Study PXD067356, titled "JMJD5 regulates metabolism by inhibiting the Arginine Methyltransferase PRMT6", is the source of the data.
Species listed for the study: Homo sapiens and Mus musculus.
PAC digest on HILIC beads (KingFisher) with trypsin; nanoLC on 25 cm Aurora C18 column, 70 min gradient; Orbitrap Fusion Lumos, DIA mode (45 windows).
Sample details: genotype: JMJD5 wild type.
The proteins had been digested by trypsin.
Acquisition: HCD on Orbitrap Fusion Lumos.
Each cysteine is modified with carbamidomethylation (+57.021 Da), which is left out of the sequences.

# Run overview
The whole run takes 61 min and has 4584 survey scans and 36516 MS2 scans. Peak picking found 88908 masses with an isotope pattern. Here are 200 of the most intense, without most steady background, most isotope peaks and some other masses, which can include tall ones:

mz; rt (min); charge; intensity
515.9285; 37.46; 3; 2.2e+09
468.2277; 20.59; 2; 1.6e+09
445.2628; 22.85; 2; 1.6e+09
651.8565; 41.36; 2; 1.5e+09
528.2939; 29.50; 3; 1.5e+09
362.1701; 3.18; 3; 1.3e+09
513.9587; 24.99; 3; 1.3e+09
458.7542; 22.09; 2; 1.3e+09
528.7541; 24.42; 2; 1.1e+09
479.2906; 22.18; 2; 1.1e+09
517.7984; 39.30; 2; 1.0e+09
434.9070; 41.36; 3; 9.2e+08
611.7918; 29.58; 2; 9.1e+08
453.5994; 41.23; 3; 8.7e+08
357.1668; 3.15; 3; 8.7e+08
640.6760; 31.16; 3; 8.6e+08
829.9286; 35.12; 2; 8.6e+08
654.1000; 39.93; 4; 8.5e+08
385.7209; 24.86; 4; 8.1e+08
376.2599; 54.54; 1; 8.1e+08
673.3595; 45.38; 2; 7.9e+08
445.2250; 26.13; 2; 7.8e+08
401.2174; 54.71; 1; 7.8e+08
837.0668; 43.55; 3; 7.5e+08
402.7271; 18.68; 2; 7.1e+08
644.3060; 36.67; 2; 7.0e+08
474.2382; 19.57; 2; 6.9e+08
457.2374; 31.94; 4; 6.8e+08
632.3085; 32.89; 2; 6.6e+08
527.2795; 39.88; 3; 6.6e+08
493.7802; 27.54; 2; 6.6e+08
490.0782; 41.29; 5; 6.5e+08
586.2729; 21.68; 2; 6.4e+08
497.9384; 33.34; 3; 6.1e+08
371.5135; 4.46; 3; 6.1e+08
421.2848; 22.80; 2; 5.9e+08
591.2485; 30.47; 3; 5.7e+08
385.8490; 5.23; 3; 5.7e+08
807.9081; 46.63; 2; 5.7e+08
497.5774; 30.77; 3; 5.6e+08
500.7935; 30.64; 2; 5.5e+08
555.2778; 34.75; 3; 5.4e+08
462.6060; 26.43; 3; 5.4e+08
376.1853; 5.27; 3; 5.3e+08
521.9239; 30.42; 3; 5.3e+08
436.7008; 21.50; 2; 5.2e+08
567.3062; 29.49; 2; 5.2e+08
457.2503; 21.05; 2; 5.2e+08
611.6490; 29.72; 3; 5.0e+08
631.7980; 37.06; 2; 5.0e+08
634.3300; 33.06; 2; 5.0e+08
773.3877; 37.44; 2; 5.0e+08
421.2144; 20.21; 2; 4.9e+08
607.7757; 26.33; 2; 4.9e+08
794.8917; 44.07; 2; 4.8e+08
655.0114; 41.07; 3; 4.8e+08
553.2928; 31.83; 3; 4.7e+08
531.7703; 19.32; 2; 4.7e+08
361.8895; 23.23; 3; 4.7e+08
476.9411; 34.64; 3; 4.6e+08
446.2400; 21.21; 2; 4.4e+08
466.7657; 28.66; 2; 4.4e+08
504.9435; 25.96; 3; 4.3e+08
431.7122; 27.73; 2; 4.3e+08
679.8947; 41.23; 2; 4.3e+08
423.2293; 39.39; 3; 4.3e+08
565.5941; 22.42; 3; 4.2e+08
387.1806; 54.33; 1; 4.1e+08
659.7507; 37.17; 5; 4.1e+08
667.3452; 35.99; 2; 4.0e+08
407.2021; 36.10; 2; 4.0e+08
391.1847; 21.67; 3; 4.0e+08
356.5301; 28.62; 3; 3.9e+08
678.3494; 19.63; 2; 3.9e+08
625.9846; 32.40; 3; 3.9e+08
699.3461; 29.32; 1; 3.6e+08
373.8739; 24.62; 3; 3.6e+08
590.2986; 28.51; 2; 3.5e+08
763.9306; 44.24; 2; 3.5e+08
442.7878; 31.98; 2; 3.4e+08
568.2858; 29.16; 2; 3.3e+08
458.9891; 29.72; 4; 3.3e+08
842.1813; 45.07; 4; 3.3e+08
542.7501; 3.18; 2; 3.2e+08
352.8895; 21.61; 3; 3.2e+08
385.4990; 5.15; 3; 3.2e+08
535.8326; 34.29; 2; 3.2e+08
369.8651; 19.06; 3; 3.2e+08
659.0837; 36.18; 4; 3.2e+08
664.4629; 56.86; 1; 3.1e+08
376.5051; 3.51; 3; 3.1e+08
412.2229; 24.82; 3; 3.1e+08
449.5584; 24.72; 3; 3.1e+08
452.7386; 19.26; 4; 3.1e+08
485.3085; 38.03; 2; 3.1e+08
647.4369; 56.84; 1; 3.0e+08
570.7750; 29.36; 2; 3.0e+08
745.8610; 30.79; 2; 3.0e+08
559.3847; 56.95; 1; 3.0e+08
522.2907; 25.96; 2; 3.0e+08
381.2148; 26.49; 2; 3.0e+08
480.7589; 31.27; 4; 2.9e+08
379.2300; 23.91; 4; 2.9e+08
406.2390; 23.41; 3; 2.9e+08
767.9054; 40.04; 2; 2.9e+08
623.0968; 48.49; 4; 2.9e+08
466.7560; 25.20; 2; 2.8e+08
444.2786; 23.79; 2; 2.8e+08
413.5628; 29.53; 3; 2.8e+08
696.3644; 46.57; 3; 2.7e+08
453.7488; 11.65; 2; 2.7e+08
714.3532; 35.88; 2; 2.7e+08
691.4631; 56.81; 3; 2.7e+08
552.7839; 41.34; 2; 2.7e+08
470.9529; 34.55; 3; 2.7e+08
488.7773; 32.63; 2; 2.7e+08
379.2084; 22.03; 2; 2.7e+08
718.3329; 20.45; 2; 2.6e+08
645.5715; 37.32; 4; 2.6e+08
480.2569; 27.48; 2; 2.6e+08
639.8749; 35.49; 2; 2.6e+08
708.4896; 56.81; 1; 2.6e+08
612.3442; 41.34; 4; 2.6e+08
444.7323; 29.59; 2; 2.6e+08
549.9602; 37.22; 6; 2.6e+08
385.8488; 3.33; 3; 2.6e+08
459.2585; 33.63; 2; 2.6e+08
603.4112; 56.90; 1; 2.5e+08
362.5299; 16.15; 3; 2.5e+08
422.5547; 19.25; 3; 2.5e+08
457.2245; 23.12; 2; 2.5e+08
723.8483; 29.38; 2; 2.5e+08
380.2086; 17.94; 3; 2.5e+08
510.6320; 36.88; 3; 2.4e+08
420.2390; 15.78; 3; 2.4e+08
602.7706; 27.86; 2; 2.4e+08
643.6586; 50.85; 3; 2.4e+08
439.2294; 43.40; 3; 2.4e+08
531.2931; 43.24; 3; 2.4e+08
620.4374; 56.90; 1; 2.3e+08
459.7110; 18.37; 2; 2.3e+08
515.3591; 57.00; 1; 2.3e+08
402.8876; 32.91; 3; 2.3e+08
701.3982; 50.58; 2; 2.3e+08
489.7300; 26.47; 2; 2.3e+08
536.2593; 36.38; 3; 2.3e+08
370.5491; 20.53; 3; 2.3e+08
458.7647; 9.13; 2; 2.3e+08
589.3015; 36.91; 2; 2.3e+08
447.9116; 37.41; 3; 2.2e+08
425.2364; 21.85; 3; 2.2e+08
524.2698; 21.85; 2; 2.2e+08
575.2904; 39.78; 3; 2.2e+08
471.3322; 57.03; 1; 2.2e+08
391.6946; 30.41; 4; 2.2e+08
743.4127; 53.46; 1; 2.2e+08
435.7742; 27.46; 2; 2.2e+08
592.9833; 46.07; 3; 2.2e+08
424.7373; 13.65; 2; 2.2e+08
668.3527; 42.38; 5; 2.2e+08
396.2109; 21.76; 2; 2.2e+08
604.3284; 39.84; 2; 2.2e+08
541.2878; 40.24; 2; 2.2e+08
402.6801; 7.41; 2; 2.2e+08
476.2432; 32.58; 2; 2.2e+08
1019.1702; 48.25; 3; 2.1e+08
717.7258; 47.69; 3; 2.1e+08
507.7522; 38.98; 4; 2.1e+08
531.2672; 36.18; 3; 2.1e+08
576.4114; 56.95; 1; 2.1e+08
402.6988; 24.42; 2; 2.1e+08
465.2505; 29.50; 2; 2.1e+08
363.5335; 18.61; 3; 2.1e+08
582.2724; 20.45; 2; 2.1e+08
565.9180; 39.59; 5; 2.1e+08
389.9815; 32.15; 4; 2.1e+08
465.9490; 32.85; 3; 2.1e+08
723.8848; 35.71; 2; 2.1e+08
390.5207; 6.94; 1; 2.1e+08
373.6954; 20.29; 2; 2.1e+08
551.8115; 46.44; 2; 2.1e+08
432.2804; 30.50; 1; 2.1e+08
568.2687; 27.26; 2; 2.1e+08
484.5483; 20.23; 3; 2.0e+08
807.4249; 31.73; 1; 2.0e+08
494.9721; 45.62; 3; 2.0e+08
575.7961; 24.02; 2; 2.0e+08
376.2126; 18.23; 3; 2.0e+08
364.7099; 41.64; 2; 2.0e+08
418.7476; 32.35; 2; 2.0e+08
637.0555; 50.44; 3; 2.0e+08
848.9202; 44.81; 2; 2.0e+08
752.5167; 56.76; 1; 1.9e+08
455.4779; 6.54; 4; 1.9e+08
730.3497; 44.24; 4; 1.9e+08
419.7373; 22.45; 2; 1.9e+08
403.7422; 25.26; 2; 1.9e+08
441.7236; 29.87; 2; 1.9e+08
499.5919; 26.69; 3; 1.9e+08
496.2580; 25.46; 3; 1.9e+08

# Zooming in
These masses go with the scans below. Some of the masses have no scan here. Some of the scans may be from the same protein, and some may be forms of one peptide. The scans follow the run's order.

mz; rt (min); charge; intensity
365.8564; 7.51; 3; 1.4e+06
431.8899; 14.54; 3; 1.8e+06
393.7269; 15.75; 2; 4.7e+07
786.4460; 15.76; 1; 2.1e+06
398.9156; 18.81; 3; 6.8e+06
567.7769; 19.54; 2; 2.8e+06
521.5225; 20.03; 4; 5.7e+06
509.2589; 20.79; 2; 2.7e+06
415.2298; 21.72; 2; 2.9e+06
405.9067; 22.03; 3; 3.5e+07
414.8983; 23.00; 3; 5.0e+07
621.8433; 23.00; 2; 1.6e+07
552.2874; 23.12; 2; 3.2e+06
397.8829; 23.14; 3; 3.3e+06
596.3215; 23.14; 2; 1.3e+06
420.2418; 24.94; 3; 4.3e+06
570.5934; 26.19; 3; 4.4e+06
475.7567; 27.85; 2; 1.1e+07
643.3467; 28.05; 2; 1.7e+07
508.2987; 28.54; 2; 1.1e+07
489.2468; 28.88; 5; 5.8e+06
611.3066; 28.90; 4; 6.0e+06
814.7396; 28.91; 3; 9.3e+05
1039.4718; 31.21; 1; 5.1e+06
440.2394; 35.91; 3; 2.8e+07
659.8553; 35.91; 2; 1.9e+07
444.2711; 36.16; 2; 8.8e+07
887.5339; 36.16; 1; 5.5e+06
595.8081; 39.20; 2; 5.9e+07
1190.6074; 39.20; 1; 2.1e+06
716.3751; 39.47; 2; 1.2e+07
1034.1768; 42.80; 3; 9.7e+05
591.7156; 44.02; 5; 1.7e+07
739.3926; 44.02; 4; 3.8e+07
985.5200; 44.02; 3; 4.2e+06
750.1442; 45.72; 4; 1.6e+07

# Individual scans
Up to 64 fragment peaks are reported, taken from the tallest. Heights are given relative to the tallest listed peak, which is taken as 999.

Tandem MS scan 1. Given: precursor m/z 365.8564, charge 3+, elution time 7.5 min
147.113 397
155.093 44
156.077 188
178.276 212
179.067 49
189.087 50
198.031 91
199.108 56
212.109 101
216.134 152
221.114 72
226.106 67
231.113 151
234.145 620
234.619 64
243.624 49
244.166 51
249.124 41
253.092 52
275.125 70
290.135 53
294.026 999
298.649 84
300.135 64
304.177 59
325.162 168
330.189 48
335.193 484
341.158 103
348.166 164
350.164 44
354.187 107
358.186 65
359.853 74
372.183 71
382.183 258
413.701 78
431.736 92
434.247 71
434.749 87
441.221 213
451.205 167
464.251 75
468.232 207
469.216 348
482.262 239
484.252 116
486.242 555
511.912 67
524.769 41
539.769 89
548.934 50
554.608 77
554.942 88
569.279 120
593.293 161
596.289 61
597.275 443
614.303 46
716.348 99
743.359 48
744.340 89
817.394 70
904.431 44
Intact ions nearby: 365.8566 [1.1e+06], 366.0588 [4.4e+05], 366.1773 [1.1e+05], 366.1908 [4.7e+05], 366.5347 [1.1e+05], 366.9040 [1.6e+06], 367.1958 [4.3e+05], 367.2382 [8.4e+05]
Peptide: QGRGSQFTSK - confident
Interpreted peaks:
234.145	y(2)+
486.242	b(5)+
335.193	y(3)+
597.275	b(6)-NH3+
147.113	y(1)+
469.216	b(5)-NH3+
382.183	b(4)-NH3+
482.262	y(4)+
468.232	b(5)-H2O+
325.162	b(3)-NH3+
593.293	y(5)-NH3+
216.134	y(2)-H2O+
231.113	int(FT-H2O)
484.252	y(9)++
744.340	b(7)-NH3+
298.649	b(6)-H2O++
464.251	y(4)-H2O+
359.853	prec-H2O+++
372.183	b(7)-H2O++
358.186	int(GRGS)
234.619	b(5)-H2O++
596.289	b(6)-H2O+
189.087	int(TS)
243.624	b(5)++
743.359	b(7)-H2O+
614.303	b(6)+
249.124	int(FT)

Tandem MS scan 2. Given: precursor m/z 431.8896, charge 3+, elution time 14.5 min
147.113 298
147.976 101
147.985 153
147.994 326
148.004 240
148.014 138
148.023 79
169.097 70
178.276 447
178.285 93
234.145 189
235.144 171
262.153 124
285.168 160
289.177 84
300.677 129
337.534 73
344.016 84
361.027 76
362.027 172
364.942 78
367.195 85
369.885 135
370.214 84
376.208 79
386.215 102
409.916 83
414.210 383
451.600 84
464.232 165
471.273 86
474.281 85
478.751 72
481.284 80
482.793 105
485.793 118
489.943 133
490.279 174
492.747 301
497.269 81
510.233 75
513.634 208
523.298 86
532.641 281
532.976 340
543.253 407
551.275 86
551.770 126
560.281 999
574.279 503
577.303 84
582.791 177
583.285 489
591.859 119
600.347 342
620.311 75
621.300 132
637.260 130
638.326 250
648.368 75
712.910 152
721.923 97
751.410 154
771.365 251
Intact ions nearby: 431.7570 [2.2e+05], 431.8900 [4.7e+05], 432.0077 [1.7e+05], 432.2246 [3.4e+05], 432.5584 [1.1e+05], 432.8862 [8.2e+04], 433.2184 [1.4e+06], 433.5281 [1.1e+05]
Peptide: RQEELDRGYK - confident
Interpreted peaks:
560.281	y(9)-H2O++
574.279	b(9)++
543.253	b(4)+
414.210	b(3)+
492.747	b(8)++
147.113	y(1)+
771.365	b(6)+
638.326	y(5)+
464.232	b(7)++
285.168	b(2)+
751.410	y(6)+
621.300	y(5)-NH3+
262.153	y(4)++
386.215	a(3)+
523.298	y(4)+
367.195	y(3)+
376.208	y(6)++
620.311	y(5)-H2O+

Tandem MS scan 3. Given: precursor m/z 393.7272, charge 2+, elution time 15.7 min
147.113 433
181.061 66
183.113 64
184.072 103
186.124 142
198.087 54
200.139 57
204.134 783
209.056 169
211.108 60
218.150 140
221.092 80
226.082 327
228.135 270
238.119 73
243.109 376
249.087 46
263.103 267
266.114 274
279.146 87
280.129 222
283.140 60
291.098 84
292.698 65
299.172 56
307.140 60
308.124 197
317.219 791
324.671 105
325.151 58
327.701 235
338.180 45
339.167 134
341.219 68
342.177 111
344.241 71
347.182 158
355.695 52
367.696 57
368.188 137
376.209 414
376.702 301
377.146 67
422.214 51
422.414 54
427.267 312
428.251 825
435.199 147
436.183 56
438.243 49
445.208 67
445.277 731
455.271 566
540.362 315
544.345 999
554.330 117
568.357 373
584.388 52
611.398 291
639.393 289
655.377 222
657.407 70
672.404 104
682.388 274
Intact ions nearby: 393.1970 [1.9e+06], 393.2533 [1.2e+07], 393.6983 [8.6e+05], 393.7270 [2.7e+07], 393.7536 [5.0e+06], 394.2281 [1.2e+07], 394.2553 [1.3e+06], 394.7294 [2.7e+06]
Peptide: NQVQLGK - confident
Interpreted peaks:
544.345	y(5)+
428.251	y(4)-NH3+
317.219	y(3)+
204.134	y(2)+
445.277	y(4)+
147.113	y(1)+
243.109	b(2)+
226.082	b(2)-NH3+
427.267	y(4)-H2O+
228.135	int(QV)
655.377	y(6)-NH3+
186.124	y(2)-H2O+
342.177	b(3)+
672.404	y(6)+
341.219	int(VQL)
325.151	b(3)-NH3+
200.139	int(QV-CO)
299.172	int(QLG)

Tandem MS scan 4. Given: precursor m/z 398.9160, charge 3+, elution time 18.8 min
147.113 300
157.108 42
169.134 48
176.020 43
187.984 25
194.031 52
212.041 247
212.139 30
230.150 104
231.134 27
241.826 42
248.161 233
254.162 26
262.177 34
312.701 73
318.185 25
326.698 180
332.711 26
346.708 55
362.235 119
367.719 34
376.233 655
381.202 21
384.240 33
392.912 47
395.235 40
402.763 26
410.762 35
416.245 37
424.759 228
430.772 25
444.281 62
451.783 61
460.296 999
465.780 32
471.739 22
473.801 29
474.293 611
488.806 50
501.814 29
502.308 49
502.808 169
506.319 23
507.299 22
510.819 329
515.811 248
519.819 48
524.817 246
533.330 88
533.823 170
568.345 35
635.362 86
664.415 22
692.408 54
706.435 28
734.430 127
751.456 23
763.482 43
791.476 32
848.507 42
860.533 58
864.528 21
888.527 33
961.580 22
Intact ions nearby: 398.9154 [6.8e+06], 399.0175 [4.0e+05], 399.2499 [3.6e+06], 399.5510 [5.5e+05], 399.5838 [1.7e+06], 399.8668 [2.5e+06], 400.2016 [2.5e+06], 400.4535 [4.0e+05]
Peptide: RPIREVPVTK - confident
Interpreted peaks:
376.233	b(6)++
474.293	b(8)++
510.819	y(9)-H2O++
147.113	y(1)+
515.811	b(9)-H2O++
524.817	b(9)++
248.161	y(2)+
424.759	b(7)++
326.698	b(5)++
734.430	b(6)-NH3+
230.150	y(2)-H2O+
635.362	b(5)-NH3+
444.281	y(4)+
692.408	int(PIREVP)
519.819	y(9)++
392.912	prec-H2O+++
848.507	b(7)+
416.245	b(7)-NH3++
262.177	b(4)++
367.719	b(6)-NH3++
465.780	b(8)-NH3++
231.134	y(2)-NH3+
254.162	b(2)+
318.185	b(5)-NH3++
751.456	b(6)+
506.319	b(4)-NH3+

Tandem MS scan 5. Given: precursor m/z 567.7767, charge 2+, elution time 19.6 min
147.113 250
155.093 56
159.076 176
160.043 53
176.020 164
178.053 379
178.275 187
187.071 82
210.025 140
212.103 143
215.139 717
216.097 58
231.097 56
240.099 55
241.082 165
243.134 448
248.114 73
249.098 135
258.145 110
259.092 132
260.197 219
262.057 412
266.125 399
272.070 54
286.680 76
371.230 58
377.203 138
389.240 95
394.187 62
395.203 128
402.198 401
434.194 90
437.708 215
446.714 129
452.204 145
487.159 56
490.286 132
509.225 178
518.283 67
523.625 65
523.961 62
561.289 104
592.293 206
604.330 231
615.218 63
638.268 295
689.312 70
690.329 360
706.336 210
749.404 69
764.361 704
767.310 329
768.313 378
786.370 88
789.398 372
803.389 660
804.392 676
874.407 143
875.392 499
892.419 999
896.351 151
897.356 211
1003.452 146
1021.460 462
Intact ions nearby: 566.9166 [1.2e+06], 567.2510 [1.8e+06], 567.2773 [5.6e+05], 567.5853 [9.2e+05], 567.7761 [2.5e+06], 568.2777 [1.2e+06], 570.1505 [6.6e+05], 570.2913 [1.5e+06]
Peptide: LEQCNTELK - confident
Interpreted peaks:
892.419	y(7)+
215.139	a(2)+
764.361	y(6)+
875.392	y(7)-NH3+
1021.460	y(8)+
243.134	b(2)+
147.113	y(1)+
604.330	y(5)+
260.197	y(2)+
437.708	y(7)-H2O++
1003.452	y(8)-H2O+
874.407	y(7)-H2O+
490.286	y(4)+
446.714	y(7)++
389.240	y(3)+
371.230	y(3)-H2O+

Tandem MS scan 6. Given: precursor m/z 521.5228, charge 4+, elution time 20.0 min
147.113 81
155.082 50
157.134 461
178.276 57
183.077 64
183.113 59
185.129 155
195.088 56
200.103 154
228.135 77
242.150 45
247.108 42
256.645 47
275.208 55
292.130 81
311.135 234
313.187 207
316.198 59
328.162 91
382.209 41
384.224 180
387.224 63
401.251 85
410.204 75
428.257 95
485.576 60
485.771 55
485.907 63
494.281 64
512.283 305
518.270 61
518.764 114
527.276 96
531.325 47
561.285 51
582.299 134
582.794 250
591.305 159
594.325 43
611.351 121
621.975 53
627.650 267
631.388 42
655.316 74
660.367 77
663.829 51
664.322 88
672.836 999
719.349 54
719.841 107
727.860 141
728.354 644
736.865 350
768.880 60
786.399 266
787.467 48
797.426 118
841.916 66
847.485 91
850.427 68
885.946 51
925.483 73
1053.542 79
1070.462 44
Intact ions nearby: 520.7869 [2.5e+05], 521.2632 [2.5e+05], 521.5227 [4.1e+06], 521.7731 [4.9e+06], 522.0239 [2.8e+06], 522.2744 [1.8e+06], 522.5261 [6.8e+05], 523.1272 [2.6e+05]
Peptide: ALQAQVQYQQQHEQQKK - confident
Interpreted peaks:
672.836	y(10)++
728.354	y(11)-NH3++
157.134	a(2)+
736.865	y(11)++
512.283	b(5)+
786.399	y(12)++
582.794	y(9)-NH3++
313.187	b(3)+
384.224	b(4)+
591.305	y(9)++
185.129	b(2)+
200.103	int(QA)
727.860	y(11)-H2O++
582.299	y(9)-H2O++
611.351	b(6)+
797.426	y(6)+
518.764	y(8)-NH3++
527.276	y(8)++
328.162	int(QAQ)
664.322	y(10)-NH3++
147.113	y(1)+
292.130	int(QY)
1053.542	y(8)+
228.135	int(QV)
660.367	y(5)+
925.483	y(7)+
850.427	y(13)++
841.916	y(13)-NH3++
518.270	y(8)-H2O++
275.208	y(2)+
885.946	y(14)++
663.829	y(10)-H2O++
531.325	y(4)+
242.150	int(LQ)
594.325	b(6)-NH3+

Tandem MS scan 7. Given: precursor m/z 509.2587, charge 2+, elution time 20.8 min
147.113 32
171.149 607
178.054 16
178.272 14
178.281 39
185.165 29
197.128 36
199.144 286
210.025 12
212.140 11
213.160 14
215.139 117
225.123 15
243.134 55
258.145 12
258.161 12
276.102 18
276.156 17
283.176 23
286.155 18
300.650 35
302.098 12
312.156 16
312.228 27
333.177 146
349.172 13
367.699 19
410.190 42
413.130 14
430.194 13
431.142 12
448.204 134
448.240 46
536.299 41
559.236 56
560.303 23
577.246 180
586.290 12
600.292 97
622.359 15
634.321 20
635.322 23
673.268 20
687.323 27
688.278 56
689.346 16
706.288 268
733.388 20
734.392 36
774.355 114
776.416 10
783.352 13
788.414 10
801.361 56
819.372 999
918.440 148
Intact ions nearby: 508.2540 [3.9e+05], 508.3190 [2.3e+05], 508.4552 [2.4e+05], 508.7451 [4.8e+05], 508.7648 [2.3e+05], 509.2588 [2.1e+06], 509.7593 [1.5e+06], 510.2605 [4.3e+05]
Peptide: VVLEEN[Deamidated]GEK - confident
Interpreted peaks:
819.372	y(7)+
171.149	a(2)+
199.144	b(2)+
706.288	y(6)+
577.246	y(5)+
918.440	y(8)+
333.177	y(3)+
448.204	y(4)+
215.139	int(LE-CO)
801.361	y(7)-H2O+
688.278	y(6)-H2O+
559.236	y(5)-H2O+
243.134	int(LE)
410.190	y(7)++
147.113	y(1)+
185.165	int(VL-CO)
312.228	b(3)+
276.156	y(2)+
225.123	int(LE-H2O)
213.160	int(VL)
430.194	y(4)-H2O+
258.145	y(2)-H2O+
302.098	int(EN[Deamidated]G)
431.142	int(EEN[Deamidated]G)

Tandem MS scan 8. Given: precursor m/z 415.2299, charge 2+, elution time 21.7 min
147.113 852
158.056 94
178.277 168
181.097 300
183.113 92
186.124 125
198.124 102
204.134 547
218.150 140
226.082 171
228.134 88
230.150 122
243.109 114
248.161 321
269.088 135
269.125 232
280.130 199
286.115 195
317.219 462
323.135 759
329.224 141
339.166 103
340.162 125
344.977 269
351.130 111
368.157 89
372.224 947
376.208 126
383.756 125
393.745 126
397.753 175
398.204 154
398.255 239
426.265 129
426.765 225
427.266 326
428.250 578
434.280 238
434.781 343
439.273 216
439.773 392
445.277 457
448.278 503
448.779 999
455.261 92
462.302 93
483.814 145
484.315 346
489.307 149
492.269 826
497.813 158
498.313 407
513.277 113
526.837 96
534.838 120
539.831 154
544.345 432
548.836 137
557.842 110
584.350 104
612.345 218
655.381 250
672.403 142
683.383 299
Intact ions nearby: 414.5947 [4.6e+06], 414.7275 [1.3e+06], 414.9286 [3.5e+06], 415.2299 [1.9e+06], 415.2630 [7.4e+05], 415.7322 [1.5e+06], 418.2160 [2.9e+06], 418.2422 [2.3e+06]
Compared with scan 3, this peptide measures about 43.01 Da heavier. Shared peaks include that scan's y(1)+, y(2)+, y(3)+, y(4)+, y(5)+ and y(6)+. Shifted by that mass: that scan's b(2)+ to 286.115.
Peptide: [Carbamyl]-NQVQLGK - fairly confident
Interpreted peaks:
147.113	y(1)+
428.250	y(4)-NH3+
204.134	y(2)+
317.219	y(3)+
445.277	y(4)+
544.345	y(5)+
427.266	y(4)-H2O+
655.381	y(6)-NH3+
286.115	b(2)+
672.403	y(6)+
269.088	b(2)-NH3+
186.124	y(2)-H2O+
158.056	b(1)+
368.157	b(3)-NH3+

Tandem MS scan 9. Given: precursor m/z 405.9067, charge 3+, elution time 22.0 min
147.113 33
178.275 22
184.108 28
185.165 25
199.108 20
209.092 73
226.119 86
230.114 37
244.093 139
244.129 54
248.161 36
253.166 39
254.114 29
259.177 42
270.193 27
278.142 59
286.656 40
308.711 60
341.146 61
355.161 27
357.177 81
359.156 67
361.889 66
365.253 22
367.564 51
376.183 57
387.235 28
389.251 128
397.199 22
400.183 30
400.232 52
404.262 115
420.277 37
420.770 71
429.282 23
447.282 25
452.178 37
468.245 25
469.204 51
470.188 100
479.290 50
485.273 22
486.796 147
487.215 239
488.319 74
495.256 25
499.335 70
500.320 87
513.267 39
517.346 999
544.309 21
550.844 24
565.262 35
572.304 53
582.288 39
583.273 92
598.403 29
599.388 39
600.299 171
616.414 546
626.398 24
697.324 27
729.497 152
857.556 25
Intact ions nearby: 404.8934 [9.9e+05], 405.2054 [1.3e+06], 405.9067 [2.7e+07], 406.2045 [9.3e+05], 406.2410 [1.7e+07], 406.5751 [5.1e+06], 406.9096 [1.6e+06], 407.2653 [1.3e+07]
Peptide: DKDQLVLRTK - confident
Interpreted peaks:
517.346	y(4)+
616.414	y(5)+
487.215	b(4)+
600.299	b(5)+
729.497	y(6)+
486.796	y(8)++
244.093	int(DQ)
404.262	y(3)+
470.188	b(4)-NH3+
583.273	b(5)-NH3+
500.320	y(4)-NH3+
226.119	b(2)-H2O+
357.177	int(DQL)
420.770	y(7)-NH3++
499.335	y(4)-H2O+
359.156	b(3)+
341.146	b(3)-H2O+
308.711	y(5)++
244.129	b(2)+
572.304	a(5)+
400.232	prec-NH3+++
367.564	y(9)+++
469.204	b(4)-H2O+
259.177	y(4)++
582.288	b(5)-H2O+
599.388	y(5)-NH3+
420.277	y(7)-H2O++
248.161	y(2)+
147.113	y(1)+
598.403	y(5)-H2O+
387.235	y(3)-NH3+
270.193	int(LR)
857.556	y(7)+
550.844	y(9)++
429.282	y(7)++
365.253	y(6)++
485.273	int(KDQL)

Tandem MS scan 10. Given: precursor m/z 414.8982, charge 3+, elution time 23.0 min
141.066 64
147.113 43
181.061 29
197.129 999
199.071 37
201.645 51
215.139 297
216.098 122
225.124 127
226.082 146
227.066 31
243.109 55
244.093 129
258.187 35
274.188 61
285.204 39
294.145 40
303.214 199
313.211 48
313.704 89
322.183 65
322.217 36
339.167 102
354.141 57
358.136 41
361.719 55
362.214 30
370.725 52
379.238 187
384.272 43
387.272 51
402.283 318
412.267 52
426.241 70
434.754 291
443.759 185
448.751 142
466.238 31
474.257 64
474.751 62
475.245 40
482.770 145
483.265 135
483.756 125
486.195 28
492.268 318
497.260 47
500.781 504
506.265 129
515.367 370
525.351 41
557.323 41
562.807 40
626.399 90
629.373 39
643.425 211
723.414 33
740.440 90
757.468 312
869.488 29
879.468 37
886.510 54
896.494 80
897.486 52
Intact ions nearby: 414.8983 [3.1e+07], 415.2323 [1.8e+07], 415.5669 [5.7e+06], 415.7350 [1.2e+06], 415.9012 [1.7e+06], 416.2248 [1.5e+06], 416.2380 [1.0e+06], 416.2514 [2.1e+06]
Peptide: ELNENQLVRK - confident
Interpreted peaks:
500.781	y(8)++
515.367	y(4)+
492.268	y(8)-NH3++
402.283	y(3)+
757.468	y(6)+
215.139	a(2)+
434.754	y(7)-H2O++
643.425	y(5)+
303.214	y(2)+
379.238	y(6)++
443.759	y(7)++
226.082	int(NE-H2O)
244.093	int(NE)
225.124	b(2)-H2O+
216.098	int(NE-CO)
339.167	b(3)-H2O+
626.399	y(5)-NH3+
740.440	y(6)-NH3+
313.704	y(5)-NH3++
243.109	int(NQ)
886.510	y(7)+
370.725	y(6)-NH3++
201.645	y(3)++
147.113	y(1)+
384.272	y(3)-H2O+
358.136	int(NEN)
557.323	y(9)++
285.204	y(2)-H2O+
322.217	y(5)++
258.187	y(4)++
869.488	y(7)-NH3+
486.195	int(NENQ)

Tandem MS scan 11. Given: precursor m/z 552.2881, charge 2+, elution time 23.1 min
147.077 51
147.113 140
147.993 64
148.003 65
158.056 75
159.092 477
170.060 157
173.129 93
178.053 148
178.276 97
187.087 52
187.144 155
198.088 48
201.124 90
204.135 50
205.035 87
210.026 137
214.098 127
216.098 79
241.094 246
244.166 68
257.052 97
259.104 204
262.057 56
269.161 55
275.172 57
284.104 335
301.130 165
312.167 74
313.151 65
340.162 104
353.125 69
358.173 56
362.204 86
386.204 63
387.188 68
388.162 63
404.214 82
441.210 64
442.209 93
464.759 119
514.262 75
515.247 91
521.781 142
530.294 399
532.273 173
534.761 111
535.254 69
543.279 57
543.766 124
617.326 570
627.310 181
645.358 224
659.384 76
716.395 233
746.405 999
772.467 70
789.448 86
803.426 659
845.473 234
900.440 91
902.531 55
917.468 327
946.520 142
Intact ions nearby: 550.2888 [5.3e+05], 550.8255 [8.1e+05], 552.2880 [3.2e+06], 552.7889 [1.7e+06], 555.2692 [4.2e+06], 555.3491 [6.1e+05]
Peptide: [Carbamyl]-NTVTIQQEK - fairly confident
Interpreted peaks:
746.405	y(6)+
241.094	b(2)-H2O+
845.473	y(7)+
645.358	y(5)+
259.104	b(2)+
532.273	y(4)+
946.520	y(8)+
147.113	y(1)+
464.759	y(8)-H2O++
340.162	b(3)-H2O+
515.247	y(4)-NH3+
404.214	y(3)+
158.056	b(1)+
514.262	y(4)-H2O+
387.188	y(3)-NH3+
441.210	b(4)-H2O+
386.204	y(3)-H2O+
543.279	prec-H2O++
358.173	b(3)+

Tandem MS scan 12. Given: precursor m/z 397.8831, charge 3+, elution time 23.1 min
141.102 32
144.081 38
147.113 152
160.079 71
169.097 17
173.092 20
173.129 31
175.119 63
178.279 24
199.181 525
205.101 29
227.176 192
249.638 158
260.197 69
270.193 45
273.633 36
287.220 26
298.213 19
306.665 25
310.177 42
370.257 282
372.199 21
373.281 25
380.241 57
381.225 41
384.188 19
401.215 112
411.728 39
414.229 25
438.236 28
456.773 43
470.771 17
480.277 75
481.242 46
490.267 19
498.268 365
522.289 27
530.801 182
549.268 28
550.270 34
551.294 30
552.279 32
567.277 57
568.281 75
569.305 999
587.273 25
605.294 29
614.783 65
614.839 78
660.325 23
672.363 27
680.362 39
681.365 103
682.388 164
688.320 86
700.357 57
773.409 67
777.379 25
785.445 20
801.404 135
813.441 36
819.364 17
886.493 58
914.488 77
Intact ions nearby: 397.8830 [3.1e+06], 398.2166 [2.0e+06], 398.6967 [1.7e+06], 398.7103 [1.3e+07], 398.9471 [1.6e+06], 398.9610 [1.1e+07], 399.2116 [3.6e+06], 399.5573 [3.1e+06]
Peptide: MTNRQGMLLK - fairly confident
Interpreted peaks:
530.801	y(9)++
147.113	y(1)+
688.320	b(6)+
480.277	y(8)++
260.197	y(2)+
205.101	a(2)+
522.289	y(9)-NH3++
373.281	y(3)+
660.325	a(6)+
819.364	b(7)+
Probably mixed in: IIAPPER (2+), giving y(1)+ 175.119, b(2)+ 227.176, b(3)+ 298.213, y(3)+ 401.215, y(4)+ 498.268, y(5)+ 569.305, y(6)+ 682.388

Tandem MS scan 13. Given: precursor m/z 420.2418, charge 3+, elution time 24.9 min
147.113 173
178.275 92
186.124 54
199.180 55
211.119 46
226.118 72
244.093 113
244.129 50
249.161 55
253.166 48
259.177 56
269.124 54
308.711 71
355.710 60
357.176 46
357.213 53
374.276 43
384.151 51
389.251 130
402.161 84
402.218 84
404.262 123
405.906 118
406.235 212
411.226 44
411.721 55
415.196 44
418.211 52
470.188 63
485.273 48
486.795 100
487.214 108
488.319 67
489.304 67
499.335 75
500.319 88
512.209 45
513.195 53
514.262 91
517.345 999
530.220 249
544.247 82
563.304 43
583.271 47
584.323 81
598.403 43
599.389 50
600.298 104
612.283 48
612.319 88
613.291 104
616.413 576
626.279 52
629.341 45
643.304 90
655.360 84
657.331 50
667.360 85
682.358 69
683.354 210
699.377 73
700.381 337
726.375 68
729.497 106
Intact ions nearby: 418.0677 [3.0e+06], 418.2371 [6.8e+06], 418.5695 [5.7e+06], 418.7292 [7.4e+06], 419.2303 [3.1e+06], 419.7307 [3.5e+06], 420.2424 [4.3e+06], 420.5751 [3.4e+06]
Against scan 9, the neutral mass is about 43.01 Da heavier. Shared peaks include that scan's y(1)+, y(3)+, y(4)+, y(4)++, y(5)+, y(5)++, y(6)+ and y(8)++. Shifted by that mass: scan 9's b(3)+ to 402.161, b(4)+ to 530.220, b(5)+ to 643.304.
Peptide: [Carbamyl]-DKDQLVLRTK - fairly confident
Interpreted peaks:
517.345	y(4)+
616.413	y(5)+
530.220	b(4)+
147.113	y(1)+
404.262	y(3)+
244.093	int(DQ)
729.497	y(6)+
486.795	y(8)++
643.304	b(5)+
500.319	y(4)-NH3+
402.161	b(3)+
499.335	y(4)-H2O+
308.711	y(5)++
259.177	y(4)++
269.124	b(2)-H2O+
513.195	b(4)-NH3+
626.279	b(5)-NH3+
384.151	b(3)-H2O+
244.129	int(KD)
599.389	y(5)-NH3+
485.273	int(KDQL)
357.176	int(DQL)
512.209	b(4)-H2O+
598.403	y(5)-H2O+

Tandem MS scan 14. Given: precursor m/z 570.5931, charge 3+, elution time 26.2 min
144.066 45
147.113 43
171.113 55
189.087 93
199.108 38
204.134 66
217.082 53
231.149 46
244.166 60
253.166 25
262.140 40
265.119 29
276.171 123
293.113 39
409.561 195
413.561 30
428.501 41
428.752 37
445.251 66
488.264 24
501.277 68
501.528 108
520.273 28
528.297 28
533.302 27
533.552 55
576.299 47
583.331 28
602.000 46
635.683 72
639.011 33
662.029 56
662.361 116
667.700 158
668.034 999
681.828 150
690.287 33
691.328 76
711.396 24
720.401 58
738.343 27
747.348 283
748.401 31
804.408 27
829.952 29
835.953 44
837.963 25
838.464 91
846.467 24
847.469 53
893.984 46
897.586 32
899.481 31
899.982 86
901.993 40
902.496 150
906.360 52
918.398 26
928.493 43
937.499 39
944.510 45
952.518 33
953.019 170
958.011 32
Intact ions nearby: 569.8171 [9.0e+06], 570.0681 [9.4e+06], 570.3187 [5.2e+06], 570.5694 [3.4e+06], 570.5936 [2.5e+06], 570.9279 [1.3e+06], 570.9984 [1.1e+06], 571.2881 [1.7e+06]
Peptide: DTMARSEDLDNSIDK - confident
Interpreted peaks:
747.348	y(13)++
681.828	y(12)++
189.087	a(2)+
691.328	y(6)+
217.082	b(2)+
906.360	b(8)+
576.299	y(5)+
147.113	y(1)+
262.140	y(2)+
804.408	y(7)+
738.343	y(13)-H2O++

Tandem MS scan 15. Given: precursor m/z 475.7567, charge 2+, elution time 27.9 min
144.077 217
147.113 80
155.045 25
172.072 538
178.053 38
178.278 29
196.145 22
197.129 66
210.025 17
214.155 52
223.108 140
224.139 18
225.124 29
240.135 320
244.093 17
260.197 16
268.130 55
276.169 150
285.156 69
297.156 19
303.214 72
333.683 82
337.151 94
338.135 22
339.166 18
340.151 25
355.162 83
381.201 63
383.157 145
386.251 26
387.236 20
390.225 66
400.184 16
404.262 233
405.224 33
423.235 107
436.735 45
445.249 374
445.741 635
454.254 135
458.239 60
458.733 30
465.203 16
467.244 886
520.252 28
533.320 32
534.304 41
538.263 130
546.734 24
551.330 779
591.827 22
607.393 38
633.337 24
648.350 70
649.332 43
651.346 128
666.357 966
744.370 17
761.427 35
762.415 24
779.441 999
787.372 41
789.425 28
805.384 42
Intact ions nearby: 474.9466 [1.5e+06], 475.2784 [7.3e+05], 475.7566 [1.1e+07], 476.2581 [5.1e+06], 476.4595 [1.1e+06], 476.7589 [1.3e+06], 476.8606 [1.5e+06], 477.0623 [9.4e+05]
Peptide: [Carbamyl]-QLDFTRK - leaning
Interpreted peaks:
779.441	y(6)+
666.357	y(5)+
467.244	prec-NH3++
551.330	y(4)+
172.072	b(1)+
404.262	y(3)+
144.077	a(1)+
276.169	y(4)++
383.157	b(3)-NH3+
333.683	y(5)++
147.113	y(1)+
303.214	y(2)+
648.350	y(5)-H2O+
285.156	b(2)+
390.225	y(6)++
268.130	b(2)-NH3+
649.332	y(5)-NH3+
534.304	y(4)-NH3+
787.372	b(6)-NH3+
761.427	y(6)-H2O+
405.224	int(FTR)
533.320	y(4)-H2O+
520.252	int(DFTR)
386.251	y(3)-H2O+
762.415	y(6)-NH3+
387.236	y(3)-NH3+
400.184	b(3)+

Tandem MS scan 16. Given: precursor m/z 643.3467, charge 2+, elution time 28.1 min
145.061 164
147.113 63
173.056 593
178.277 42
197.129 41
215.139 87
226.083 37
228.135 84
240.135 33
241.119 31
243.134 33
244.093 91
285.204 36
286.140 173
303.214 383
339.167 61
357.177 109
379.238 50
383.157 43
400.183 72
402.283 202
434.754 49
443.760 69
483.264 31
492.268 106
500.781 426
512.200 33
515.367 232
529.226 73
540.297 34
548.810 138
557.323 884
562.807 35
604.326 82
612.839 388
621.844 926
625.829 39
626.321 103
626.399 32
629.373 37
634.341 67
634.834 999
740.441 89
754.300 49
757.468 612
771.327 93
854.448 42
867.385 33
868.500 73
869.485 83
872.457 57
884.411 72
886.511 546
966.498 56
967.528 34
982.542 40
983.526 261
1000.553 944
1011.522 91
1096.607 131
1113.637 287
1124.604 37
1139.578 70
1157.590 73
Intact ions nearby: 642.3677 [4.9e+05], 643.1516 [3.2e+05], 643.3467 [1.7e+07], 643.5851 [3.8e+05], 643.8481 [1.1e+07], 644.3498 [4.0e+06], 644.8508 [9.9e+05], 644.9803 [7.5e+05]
Against scan 10, this peptide measures about 43.01 Da heavier. Recurring here: that scan's y(3)+, y(4)+, y(6)+, y(6)++, y(7)+, y(7)++, y(8)++ and y(9)++.
Peptide: [Carbamyl]-ELNENQLVRK - fairly confident
Interpreted peaks:
634.834	prec-NH3++
1000.553	y(8)+
557.323	y(9)++
757.468	y(6)+
173.056	b(1)+
886.511	y(7)+
500.781	y(8)++
303.214	y(2)+
1113.637	y(9)+
983.526	y(8)-NH3+
515.367	y(4)+
402.283	y(3)+
286.140	b(2)+
145.061	a(1)+
548.810	y(9)-NH3++
1096.607	y(9)-NH3+
357.177	int(LNE)
492.268	y(8)-NH3++
771.327	b(6)+
244.093	int(NE)
740.441	y(6)-NH3+
228.135	int(LN)
869.485	y(7)-NH3+
529.226	b(4)+
868.500	y(7)-H2O+
884.411	b(7)+
400.183	b(3)+
1139.578	b(9)+
443.760	y(7)++
634.341	prec-H2O++
147.113	y(1)+
339.167	int(LNE-H2O)
379.238	y(6)++
434.754	y(7)-H2O++
754.300	b(6)-NH3+
383.157	b(3)-NH3+
982.542	y(8)-H2O+
226.083	int(NE-H2O)
285.204	y(2)-H2O+
512.200	b(4)-NH3+
867.385	b(7)-NH3+
626.399	y(5)-NH3+

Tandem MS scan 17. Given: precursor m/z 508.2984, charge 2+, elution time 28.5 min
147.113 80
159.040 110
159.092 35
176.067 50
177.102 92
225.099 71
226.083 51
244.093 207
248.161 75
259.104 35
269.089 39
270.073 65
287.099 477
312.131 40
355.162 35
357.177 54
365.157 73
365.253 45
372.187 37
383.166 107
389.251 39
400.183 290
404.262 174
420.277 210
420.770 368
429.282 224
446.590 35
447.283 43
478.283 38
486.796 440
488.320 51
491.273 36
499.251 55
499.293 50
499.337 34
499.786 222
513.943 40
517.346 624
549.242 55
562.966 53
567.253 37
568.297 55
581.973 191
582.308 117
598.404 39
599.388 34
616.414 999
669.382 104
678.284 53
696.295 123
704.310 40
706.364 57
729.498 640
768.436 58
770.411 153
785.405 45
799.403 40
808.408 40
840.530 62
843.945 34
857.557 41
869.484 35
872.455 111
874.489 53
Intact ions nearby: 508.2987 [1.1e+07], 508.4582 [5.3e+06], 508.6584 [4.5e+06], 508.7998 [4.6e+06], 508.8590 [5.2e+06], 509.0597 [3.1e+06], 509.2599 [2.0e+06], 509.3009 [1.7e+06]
Compared with scan 13, the neutral mass is about 243.12 Da lighter. The peaks in common include that scan's y(1)+, y(3)+, y(4)+, y(5)+ and y(6)+. Shifted by that mass: that scan's b(3)+ to 159.040 (b(1)+ here), b(4)+ to 287.099 (b(2)+ here), b(5)+ to 400.183 (b(3)+ here).
Peptide: [Carbamyl]-DQLVLRTK - fairly confident
Interpreted peaks:
616.414	y(5)+
729.498	y(6)+
517.346	y(4)+
287.099	b(2)+
420.770	y(7)-NH3++
400.183	b(3)+
429.282	y(7)++
499.786	prec-NH3++
420.277	y(7)-H2O++
404.262	y(3)+
159.040	b(1)+
147.113	y(1)+
248.161	y(2)+
270.073	b(2)-NH3+
840.530	y(7)-NH3+
768.436	b(6)+
499.251	b(4)+
499.293	prec-H2O++
365.253	y(6)++
857.557	y(7)+
598.404	y(5)-H2O+
269.089	b(2)-H2O+
372.187	a(3)+
869.484	b(7)+
259.104	a(2)+
599.388	y(5)-NH3+
499.337	y(4)-H2O+

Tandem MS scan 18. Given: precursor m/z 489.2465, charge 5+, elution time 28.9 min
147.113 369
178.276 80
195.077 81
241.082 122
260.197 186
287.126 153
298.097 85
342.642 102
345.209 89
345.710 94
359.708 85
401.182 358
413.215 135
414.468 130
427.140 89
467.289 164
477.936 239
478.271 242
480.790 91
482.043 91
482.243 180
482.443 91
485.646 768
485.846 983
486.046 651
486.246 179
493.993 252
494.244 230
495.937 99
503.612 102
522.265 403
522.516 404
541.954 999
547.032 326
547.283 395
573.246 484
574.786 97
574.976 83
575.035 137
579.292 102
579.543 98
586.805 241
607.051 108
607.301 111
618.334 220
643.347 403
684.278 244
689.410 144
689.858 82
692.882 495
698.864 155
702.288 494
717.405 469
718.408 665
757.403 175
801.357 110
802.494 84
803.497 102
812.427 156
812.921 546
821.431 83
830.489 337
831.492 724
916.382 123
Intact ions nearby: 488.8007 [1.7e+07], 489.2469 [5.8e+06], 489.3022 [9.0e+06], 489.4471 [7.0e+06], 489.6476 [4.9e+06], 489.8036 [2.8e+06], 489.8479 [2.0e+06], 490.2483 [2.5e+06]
Peptide: QEVLSLRRENSTLDVECHEK - fairly confident
Interpreted peaks:
485.846	prec-NH3^5
485.646	prec-H2O^5
486.046	prec-NH3^5 13C
812.921	b(14)-NH3++
702.288	y(5)+
573.246	y(4)+
147.113	y(1)+
401.182	y(6)++
684.278	y(5)-H2O+
486.246	prec-NH3^5 13C2
812.427	b(14)-H2O++
698.864	b(12)-NH3++
287.126	y(4)++
413.215	y(3)+
916.382	y(7)+
241.082	b(2)-NH3+
801.357	y(6)+
342.642	y(5)-H2O++
427.140	int(ECH)
821.431	b(14)++

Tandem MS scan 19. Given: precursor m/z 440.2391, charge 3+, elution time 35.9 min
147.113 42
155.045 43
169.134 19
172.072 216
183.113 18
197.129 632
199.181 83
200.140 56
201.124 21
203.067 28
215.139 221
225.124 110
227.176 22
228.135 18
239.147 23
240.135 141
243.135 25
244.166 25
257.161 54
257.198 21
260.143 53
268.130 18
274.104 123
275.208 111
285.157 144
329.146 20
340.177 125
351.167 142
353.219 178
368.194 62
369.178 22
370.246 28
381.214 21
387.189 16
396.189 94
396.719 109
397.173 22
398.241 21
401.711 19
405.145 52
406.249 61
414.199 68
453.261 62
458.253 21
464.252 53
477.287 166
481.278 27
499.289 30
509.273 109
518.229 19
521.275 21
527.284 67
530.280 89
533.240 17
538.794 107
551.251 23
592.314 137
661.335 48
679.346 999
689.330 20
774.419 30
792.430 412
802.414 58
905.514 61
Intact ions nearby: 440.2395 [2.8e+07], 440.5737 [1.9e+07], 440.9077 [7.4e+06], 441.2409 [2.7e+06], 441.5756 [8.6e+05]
Peptide: EIGNIISDAMKK - confident
Interpreted peaks:
679.346	y(6)+
792.430	y(7)+
215.139	a(2)+
172.072	int(GN)
477.287	y(4)+
285.157	int(IGN)
592.314	y(5)+
340.177	y(6)++
274.104	int(SDA)
275.208	y(2)+
225.124	b(2)-H2O+
396.719	y(7)++
509.273	b(5)-H2O+
538.794	y(10)++
396.189	b(4)-H2O+
530.280	y(10)-NH3++
199.181	int(II-CO)
414.199	b(4)+
527.284	b(5)+
453.261	y(8)++
905.514	y(8)+
406.249	y(3)+
200.140	int(NI-CO)
260.143	int(MK)
405.145	int(SDAM)
661.335	y(6)-H2O+
147.113	y(1)+
774.419	y(7)-H2O+
499.289	a(5)+
203.067	int(SD)
243.135	b(2)+
239.147	y(4)++
227.176	int(II)
397.173	b(4)-NH3+
398.241	int(IGNI)
201.124	int(IS)
257.198	y(2)-H2O+
228.135	int(NI)
183.113	int(IS-H2O)
387.189	int(ISDA)

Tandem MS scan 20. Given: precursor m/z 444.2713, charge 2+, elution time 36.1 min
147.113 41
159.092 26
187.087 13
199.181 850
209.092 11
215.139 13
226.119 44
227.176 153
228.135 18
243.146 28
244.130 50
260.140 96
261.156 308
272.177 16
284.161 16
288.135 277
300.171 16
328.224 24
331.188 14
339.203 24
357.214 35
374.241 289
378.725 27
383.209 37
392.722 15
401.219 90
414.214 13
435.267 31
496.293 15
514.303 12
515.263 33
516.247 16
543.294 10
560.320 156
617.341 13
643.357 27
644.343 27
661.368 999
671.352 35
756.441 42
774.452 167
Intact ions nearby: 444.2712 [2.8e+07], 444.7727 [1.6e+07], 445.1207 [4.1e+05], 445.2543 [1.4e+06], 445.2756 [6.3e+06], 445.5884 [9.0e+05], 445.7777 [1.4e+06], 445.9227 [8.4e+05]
Peptide: LITWLNK - confident
Interpreted peaks:
661.368	y(5)+
199.181	a(2)+
261.156	y(2)+
374.241	y(3)+
288.135	int(TW)
774.452	y(6)+
560.320	y(4)+
227.176	b(2)+
260.140	int(TW-CO)
401.219	int(ITW)
244.130	y(2)-NH3+
756.441	y(6)-H2O+
147.113	y(1)+
383.209	int(ITW-H2O)
357.214	y(3)-NH3+
515.263	int(TWLN)
435.267	prec-H2O++
243.146	y(2)-H2O+
643.357	y(5)-H2O+
378.725	y(6)-H2O++
644.343	y(5)-NH3+
159.092	imm(W)
328.224	b(3)+
228.135	int(LN)
300.171	int(WL)
272.177	int(WL-CO)
496.293	b(4)-H2O+
331.188	y(5)++
215.139	int(IT)
414.214	int(WLN)
514.303	b(4)+
543.294	y(4)-NH3+

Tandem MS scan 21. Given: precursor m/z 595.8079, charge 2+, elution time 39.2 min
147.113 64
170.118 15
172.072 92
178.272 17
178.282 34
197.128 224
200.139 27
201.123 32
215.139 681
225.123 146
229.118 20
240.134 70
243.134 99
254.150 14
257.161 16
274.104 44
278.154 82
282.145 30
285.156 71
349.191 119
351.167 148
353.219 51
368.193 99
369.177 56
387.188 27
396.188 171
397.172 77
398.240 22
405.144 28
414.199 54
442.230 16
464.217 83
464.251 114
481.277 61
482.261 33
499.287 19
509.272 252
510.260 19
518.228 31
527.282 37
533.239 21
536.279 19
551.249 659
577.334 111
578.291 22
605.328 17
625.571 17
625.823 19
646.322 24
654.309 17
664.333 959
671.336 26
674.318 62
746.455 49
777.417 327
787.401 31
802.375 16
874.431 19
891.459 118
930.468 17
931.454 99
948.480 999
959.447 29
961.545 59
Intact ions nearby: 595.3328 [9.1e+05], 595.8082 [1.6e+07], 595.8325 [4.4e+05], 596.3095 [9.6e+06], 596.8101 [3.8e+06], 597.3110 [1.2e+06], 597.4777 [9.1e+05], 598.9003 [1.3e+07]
Relative to scan 19, the neutral mass is about 128.09 Da lighter. Recurring here: scan 19's b(2)+, b(4)+, b(5)+ and y(1)+. Shifted by that mass: that scan's y(3)+ to 278.154 (y(2)+ here), y(4)+ to 349.191 (y(3)+ here), y(5)+ to 464.217 (y(4)+ here), y(6)+ to 551.249 (y(5)+ here), y(7)+ to 664.333 (y(6)+ here).
Peptide: EIGNIISDAMK - confident
Interpreted peaks:
948.480	y(9)+
664.333	y(6)+
215.139	a(2)+
551.249	y(5)+
777.417	y(7)+
509.272	b(5)-H2O+
396.188	b(4)-H2O+
225.123	b(2)-H2O+
349.191	y(3)+
891.459	y(8)+
243.134	b(2)+
931.454	y(9)-NH3+
172.072	int(GN)
464.217	y(4)+
278.154	y(2)+
397.172	b(4)-NH3+
285.156	int(IGN)
147.113	y(1)+
414.199	b(4)+
274.104	int(SDA)
527.282	b(5)+
201.123	int(IS)
282.145	b(3)-H2O+
405.144	int(SDAM)
387.188	int(ISDA)
646.322	y(6)-H2O+
398.240	int(IGNI)
533.239	y(5)-H2O+
510.260	b(5)-NH3+
499.287	a(5)+
874.431	y(8)-NH3+
930.468	y(9)-H2O+

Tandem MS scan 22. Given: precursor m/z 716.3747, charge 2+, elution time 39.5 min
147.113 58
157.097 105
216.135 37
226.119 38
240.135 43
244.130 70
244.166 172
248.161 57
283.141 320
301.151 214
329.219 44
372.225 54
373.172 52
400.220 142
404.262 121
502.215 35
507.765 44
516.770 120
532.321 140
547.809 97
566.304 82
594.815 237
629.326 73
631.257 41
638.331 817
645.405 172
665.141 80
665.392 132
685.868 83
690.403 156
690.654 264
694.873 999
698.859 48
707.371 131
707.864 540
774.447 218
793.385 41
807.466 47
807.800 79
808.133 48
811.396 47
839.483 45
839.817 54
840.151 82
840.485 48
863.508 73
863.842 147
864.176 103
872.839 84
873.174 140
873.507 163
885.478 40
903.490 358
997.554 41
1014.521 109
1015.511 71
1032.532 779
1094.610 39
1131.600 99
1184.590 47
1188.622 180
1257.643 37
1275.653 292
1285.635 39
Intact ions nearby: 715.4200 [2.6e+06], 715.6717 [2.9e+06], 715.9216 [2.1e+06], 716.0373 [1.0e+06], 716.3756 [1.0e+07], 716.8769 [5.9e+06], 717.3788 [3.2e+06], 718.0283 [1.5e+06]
Peptide: [Carbamyl]-LSGVEEELQRTK - fairly confident
Interpreted peaks:
638.331	y(11)++
1032.532	y(8)+
707.864	prec-NH3++
903.490	y(7)+
283.141	b(3)-H2O+
1275.653	y(11)+
594.815	y(10)++
774.447	y(6)+
301.151	b(3)+
1188.622	y(10)+
645.405	y(5)+
400.220	b(4)+
532.321	y(4)+
707.371	prec-H2O++
404.262	y(3)+
516.770	y(8)++
1014.521	y(8)-H2O+
157.097	b(1)+
1131.600	y(9)+
566.304	y(9)++
629.326	y(11)-H2O++
1015.511	y(8)-NH3+
244.130	b(2)+
147.113	y(1)+
248.161	y(2)+
372.225	a(4)+
373.172	int(SGVE)
1184.590	b(10)+
507.765	y(8)-H2O++
885.478	y(7)-H2O+
1285.635	b(11)+
226.119	b(2)-H2O+
1257.643	y(11)-H2O+
216.135	a(2)+

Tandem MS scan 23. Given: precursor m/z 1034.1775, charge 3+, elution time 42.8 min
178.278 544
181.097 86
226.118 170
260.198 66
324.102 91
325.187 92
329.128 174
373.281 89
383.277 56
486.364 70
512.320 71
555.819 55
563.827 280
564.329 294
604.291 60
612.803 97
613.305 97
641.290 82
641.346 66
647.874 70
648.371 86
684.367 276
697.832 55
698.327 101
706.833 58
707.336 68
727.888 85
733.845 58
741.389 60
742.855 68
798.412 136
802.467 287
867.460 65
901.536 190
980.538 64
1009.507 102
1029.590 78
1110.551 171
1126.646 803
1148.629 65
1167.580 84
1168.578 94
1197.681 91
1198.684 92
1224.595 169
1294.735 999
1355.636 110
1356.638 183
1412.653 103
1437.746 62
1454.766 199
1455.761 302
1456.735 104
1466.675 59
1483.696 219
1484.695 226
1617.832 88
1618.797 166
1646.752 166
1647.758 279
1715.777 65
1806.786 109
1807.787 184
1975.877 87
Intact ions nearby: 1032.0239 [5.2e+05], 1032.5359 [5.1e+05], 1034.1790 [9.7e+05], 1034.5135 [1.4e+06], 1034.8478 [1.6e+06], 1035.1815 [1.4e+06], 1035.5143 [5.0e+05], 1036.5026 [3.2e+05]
Peptide: RLLEGDGGPNTGGMGAYCPAPQVSNDLLLK - confident
Interpreted peaks:
1294.735	y(12)+
1126.646	y(10)+
1455.761	y(13)+ 13C
564.329	y(10)++ 13C
802.467	y(7)+
563.827	y(10)++
1647.758	b(17)+ 13C
684.367	b(6)+
1484.695	b(16)+ 13C
1483.696	b(16)+
1454.766	y(13)+
901.536	y(8)+
1807.787	b(18)+ 13C
329.128	int(CPA)
1110.551	b(11)+
226.118	int(PQ)
1224.595	b(13)+
1646.752	b(17)+
798.412	b(8)+
1355.636	b(14)+
1806.786	b(18)+
1412.653	b(15)+
1009.507	b(10)+
612.803	b(13)++
613.305	b(13)++ 13C
1168.578	b(12)+ 13C
325.187	int(PQV)
1198.684	y(11)+ 13C
1197.681	y(11)+
324.102	int(YC)
373.281	y(3)+
1617.832	y(14)+
648.371	y(12)++ 13C
727.888	y(13)++
1167.580	b(12)+
641.290	int(PQVSND)
1029.590	y(9)+
512.320	b(4)+
486.364	y(4)+
647.874	y(12)++
707.336	b(15)++ 13C
260.198	y(2)+
1437.746	y(13)-NH3+
604.291	b(13)-NH3++
741.389	b(7)+
1466.675	b(16)-NH3+
733.845	b(16)-NH3++
706.833	b(15)++
383.277	b(3)+
697.832	b(15)-H2O++

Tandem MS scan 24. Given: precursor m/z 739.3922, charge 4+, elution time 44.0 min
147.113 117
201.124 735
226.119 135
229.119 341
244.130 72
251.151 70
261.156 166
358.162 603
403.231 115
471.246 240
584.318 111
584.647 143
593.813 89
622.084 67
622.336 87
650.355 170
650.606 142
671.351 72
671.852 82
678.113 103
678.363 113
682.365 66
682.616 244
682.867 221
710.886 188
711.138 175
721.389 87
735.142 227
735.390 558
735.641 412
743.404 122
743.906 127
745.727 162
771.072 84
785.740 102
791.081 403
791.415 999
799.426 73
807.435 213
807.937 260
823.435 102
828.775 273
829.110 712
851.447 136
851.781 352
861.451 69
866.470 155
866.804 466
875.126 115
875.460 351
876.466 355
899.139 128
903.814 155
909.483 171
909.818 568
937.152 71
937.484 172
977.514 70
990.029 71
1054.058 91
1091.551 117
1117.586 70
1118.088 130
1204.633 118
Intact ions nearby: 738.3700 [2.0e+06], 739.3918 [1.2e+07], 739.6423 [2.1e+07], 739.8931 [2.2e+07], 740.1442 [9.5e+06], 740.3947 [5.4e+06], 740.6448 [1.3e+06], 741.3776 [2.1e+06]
Peptide: DLEILHQQNIHQLQNRLSELEAANK - confident
Interpreted peaks:
791.415	y(20)+++ 13C
201.124	a(2)+
829.110	y(21)+++ 13C
358.162	b(3)+
735.390	prec-NH3++++ 13C
866.804	y(22)+++ 13C
735.641	prec-NH3++++ 13C2
791.081	y(20)+++
851.781	b(21)+++ 13C
875.460	b(22)+++ 13C
229.119	b(2)+
828.775	y(21)+++
807.937	y(14)++ 13C
471.246	b(4)+
735.142	prec-NH3++++
807.435	y(14)++
909.483	y(23)+++
261.156	y(2)+
866.470	y(22)+++
851.447	b(21)+++
1118.088	y(19)++ 13C
743.906	y(13)++ 13C
743.404	y(13)++
1204.633	b(10)+
1091.551	b(9)+
147.113	y(1)+
403.231	y(4)+
875.126	b(22)+++
593.813	b(10)-H2O++
721.389	b(6)+
671.852	b(11)++ 13C
244.130	y(2)-NH3+
671.351	b(11)++
1117.586	y(19)++
977.514	b(8)+
251.151	int(LH)
682.365	y(23)++++

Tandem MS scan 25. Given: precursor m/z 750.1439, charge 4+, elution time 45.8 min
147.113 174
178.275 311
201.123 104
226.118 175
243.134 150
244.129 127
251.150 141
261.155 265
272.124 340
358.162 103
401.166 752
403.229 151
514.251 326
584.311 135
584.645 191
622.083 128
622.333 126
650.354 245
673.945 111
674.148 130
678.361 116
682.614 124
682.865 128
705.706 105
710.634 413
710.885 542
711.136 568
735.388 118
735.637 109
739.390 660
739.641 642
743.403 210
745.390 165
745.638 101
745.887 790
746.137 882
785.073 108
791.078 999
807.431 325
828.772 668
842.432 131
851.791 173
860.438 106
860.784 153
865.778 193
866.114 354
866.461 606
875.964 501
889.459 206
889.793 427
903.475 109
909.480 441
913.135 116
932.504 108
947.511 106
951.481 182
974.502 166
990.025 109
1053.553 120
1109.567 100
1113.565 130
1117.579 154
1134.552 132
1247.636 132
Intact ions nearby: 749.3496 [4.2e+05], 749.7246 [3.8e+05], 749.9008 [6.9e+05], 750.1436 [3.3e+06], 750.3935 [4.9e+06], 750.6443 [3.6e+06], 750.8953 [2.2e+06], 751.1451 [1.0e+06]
Compared with scan 24, the neutral mass is about 43.01 Da heavier. The peaks in common include that scan's y(4)+, y(13)++, y(14)++, y(19)++, y(20)+++, y(21)+++, y(22)+++ and y(23)+++. Shifted by that mass: that scan's b(2)+ to 272.124, b(3)+ to 401.166, b(4)+ to 514.251, b(9)+ to 1134.552, b(10)+ to 1247.636.
Peptide: [Carbamyl]-DLEILHQQNIHQLQNRLSELEAANK - leaning
Interpreted peaks:
791.078	y(20)+++
746.137	prec-NH3++++ 13C
745.887	prec-NH3++++
401.166	b(3)+
828.772	y(21)+++
866.461	y(22)+++
711.136	y(24)++++ 13C2
710.885	y(24)++++ 13C
875.964	y(15)++
909.480	y(23)+++
889.793	b(22)+++ 13C
710.634	y(24)++++
866.114	b(21)+++ 13C
272.124	b(2)+
514.251	b(4)+
807.431	y(14)++
261.155	y(2)+
743.403	y(13)++
889.459	b(22)+++
865.778	b(21)+++
584.645	y(15)+++ 13C
147.113	y(1)+
745.390	y(19)+++
1117.579	y(19)++
403.229	y(4)+
243.134	int(LE)
251.150	int(LH)
584.311	y(15)+++
1134.552	b(9)+
1247.636	b(10)+
244.129	a(2)+
1053.553	y(18)++
913.135	b(23)+++
785.073	b(19)+++
932.504	y(16)++
201.123	int(LS)
745.638	prec-H2O++++

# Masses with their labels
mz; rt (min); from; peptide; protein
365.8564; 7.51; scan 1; QGRGSQFTSK; SMC3
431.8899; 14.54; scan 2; RQEELDRGYK; SMC3
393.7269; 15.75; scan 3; NQVQLGK; SASS6
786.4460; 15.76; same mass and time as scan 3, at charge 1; NQVQLGK; SASS6
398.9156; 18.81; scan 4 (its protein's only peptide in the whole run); RPIREVPVTK; OCRL (rests on one peptide)
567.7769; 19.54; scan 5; LEQCNTELK; SMC3
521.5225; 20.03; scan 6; ALQAQVQYQQQHEQQKK; SASS6
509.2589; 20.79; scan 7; VVLEEN[Deamidated]GEK; SASS6
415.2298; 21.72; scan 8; [Carbamyl]-NQVQLGK; SASS6
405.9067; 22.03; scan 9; DKDQLVLRTK; SASS6
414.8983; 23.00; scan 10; ELNENQLVRK; SASS6
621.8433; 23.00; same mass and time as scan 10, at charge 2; ELNENQLVRK; SASS6
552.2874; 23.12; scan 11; [Carbamyl]-NTVTIQQEK; SASS6
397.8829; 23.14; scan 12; MTNRQGMLLK; SMC3
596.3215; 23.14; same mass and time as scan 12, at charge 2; MTNRQGMLLK; SMC3
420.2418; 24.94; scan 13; [Carbamyl]-DKDQLVLRTK; SASS6
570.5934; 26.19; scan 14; DTMARSEDLDNSIDK; SMC3
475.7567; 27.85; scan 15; [Carbamyl]-QLDFTRK (uncertain); SASS6, if the peptide is right
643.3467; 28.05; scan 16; [Carbamyl]-ELNENQLVRK; SASS6
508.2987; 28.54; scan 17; [Carbamyl]-DQLVLRTK; SASS6
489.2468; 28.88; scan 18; QEVLSLRRENSTLDVECHEK; SASS6
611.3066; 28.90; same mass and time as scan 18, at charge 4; QEVLSLRRENSTLDVECHEK; SASS6
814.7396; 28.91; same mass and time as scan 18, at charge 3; QEVLSLRRENSTLDVECHEK; SASS6
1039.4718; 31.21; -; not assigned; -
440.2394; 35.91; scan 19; EIGNIISDAMKK; HSPD1
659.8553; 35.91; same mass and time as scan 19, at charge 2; EIGNIISDAMKK; HSPD1
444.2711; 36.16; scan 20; LITWLNK; SASS6
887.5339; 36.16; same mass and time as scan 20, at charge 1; LITWLNK; SASS6
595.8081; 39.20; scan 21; EIGNIISDAMK; HSPD1
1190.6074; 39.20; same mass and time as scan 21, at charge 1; EIGNIISDAMK; HSPD1
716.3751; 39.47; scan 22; [Carbamyl]-LSGVEEELQRTK; SASS6
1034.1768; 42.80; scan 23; RLLEGDGGPNTGGMGAYCPAPQVSNDLLLK; GART
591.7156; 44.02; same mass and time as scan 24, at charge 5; DLEILHQQNIHQLQNRLSELEAANK; SASS6
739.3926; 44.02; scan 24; DLEILHQQNIHQLQNRLSELEAANK; SASS6
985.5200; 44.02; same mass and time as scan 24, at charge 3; DLEILHQQNIHQLQNRLSELEAANK; SASS6
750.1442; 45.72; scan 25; [Carbamyl]-DLEILHQQNIHQLQNRLSELEAANK (uncertain); SASS6, if the peptide is right

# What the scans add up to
- Scans 1, 2, 5, 12 and 14: 5 peptides of Structural maintenance of chromosomes protein 3 (SMC3, Q9UQE7). These scans cover residues 379-388, 875-889, 925-934, 969-977 and 1003-1012 of its 1217 residues.
- Scans 3, 6, 7, 8, 9, 10, 11, 13, 16, 17, 18, 20, 22 and 24: 11 peptides of Spindle assembly abnormal protein 6 homolog (SASS6, Q6UVJ0). These scans cover residues 221-262, 282-313, 333-342, 353-368, 405-413 and 470-486 of its 657 residues. Scans 15 and 25 may belong here too.
- Scans 19 and 21: 2 peptides of 60 kDa heat shock protein, mitochondrial (HSPD1, P10809). These scans cover residues 181-192 of its 573 residues.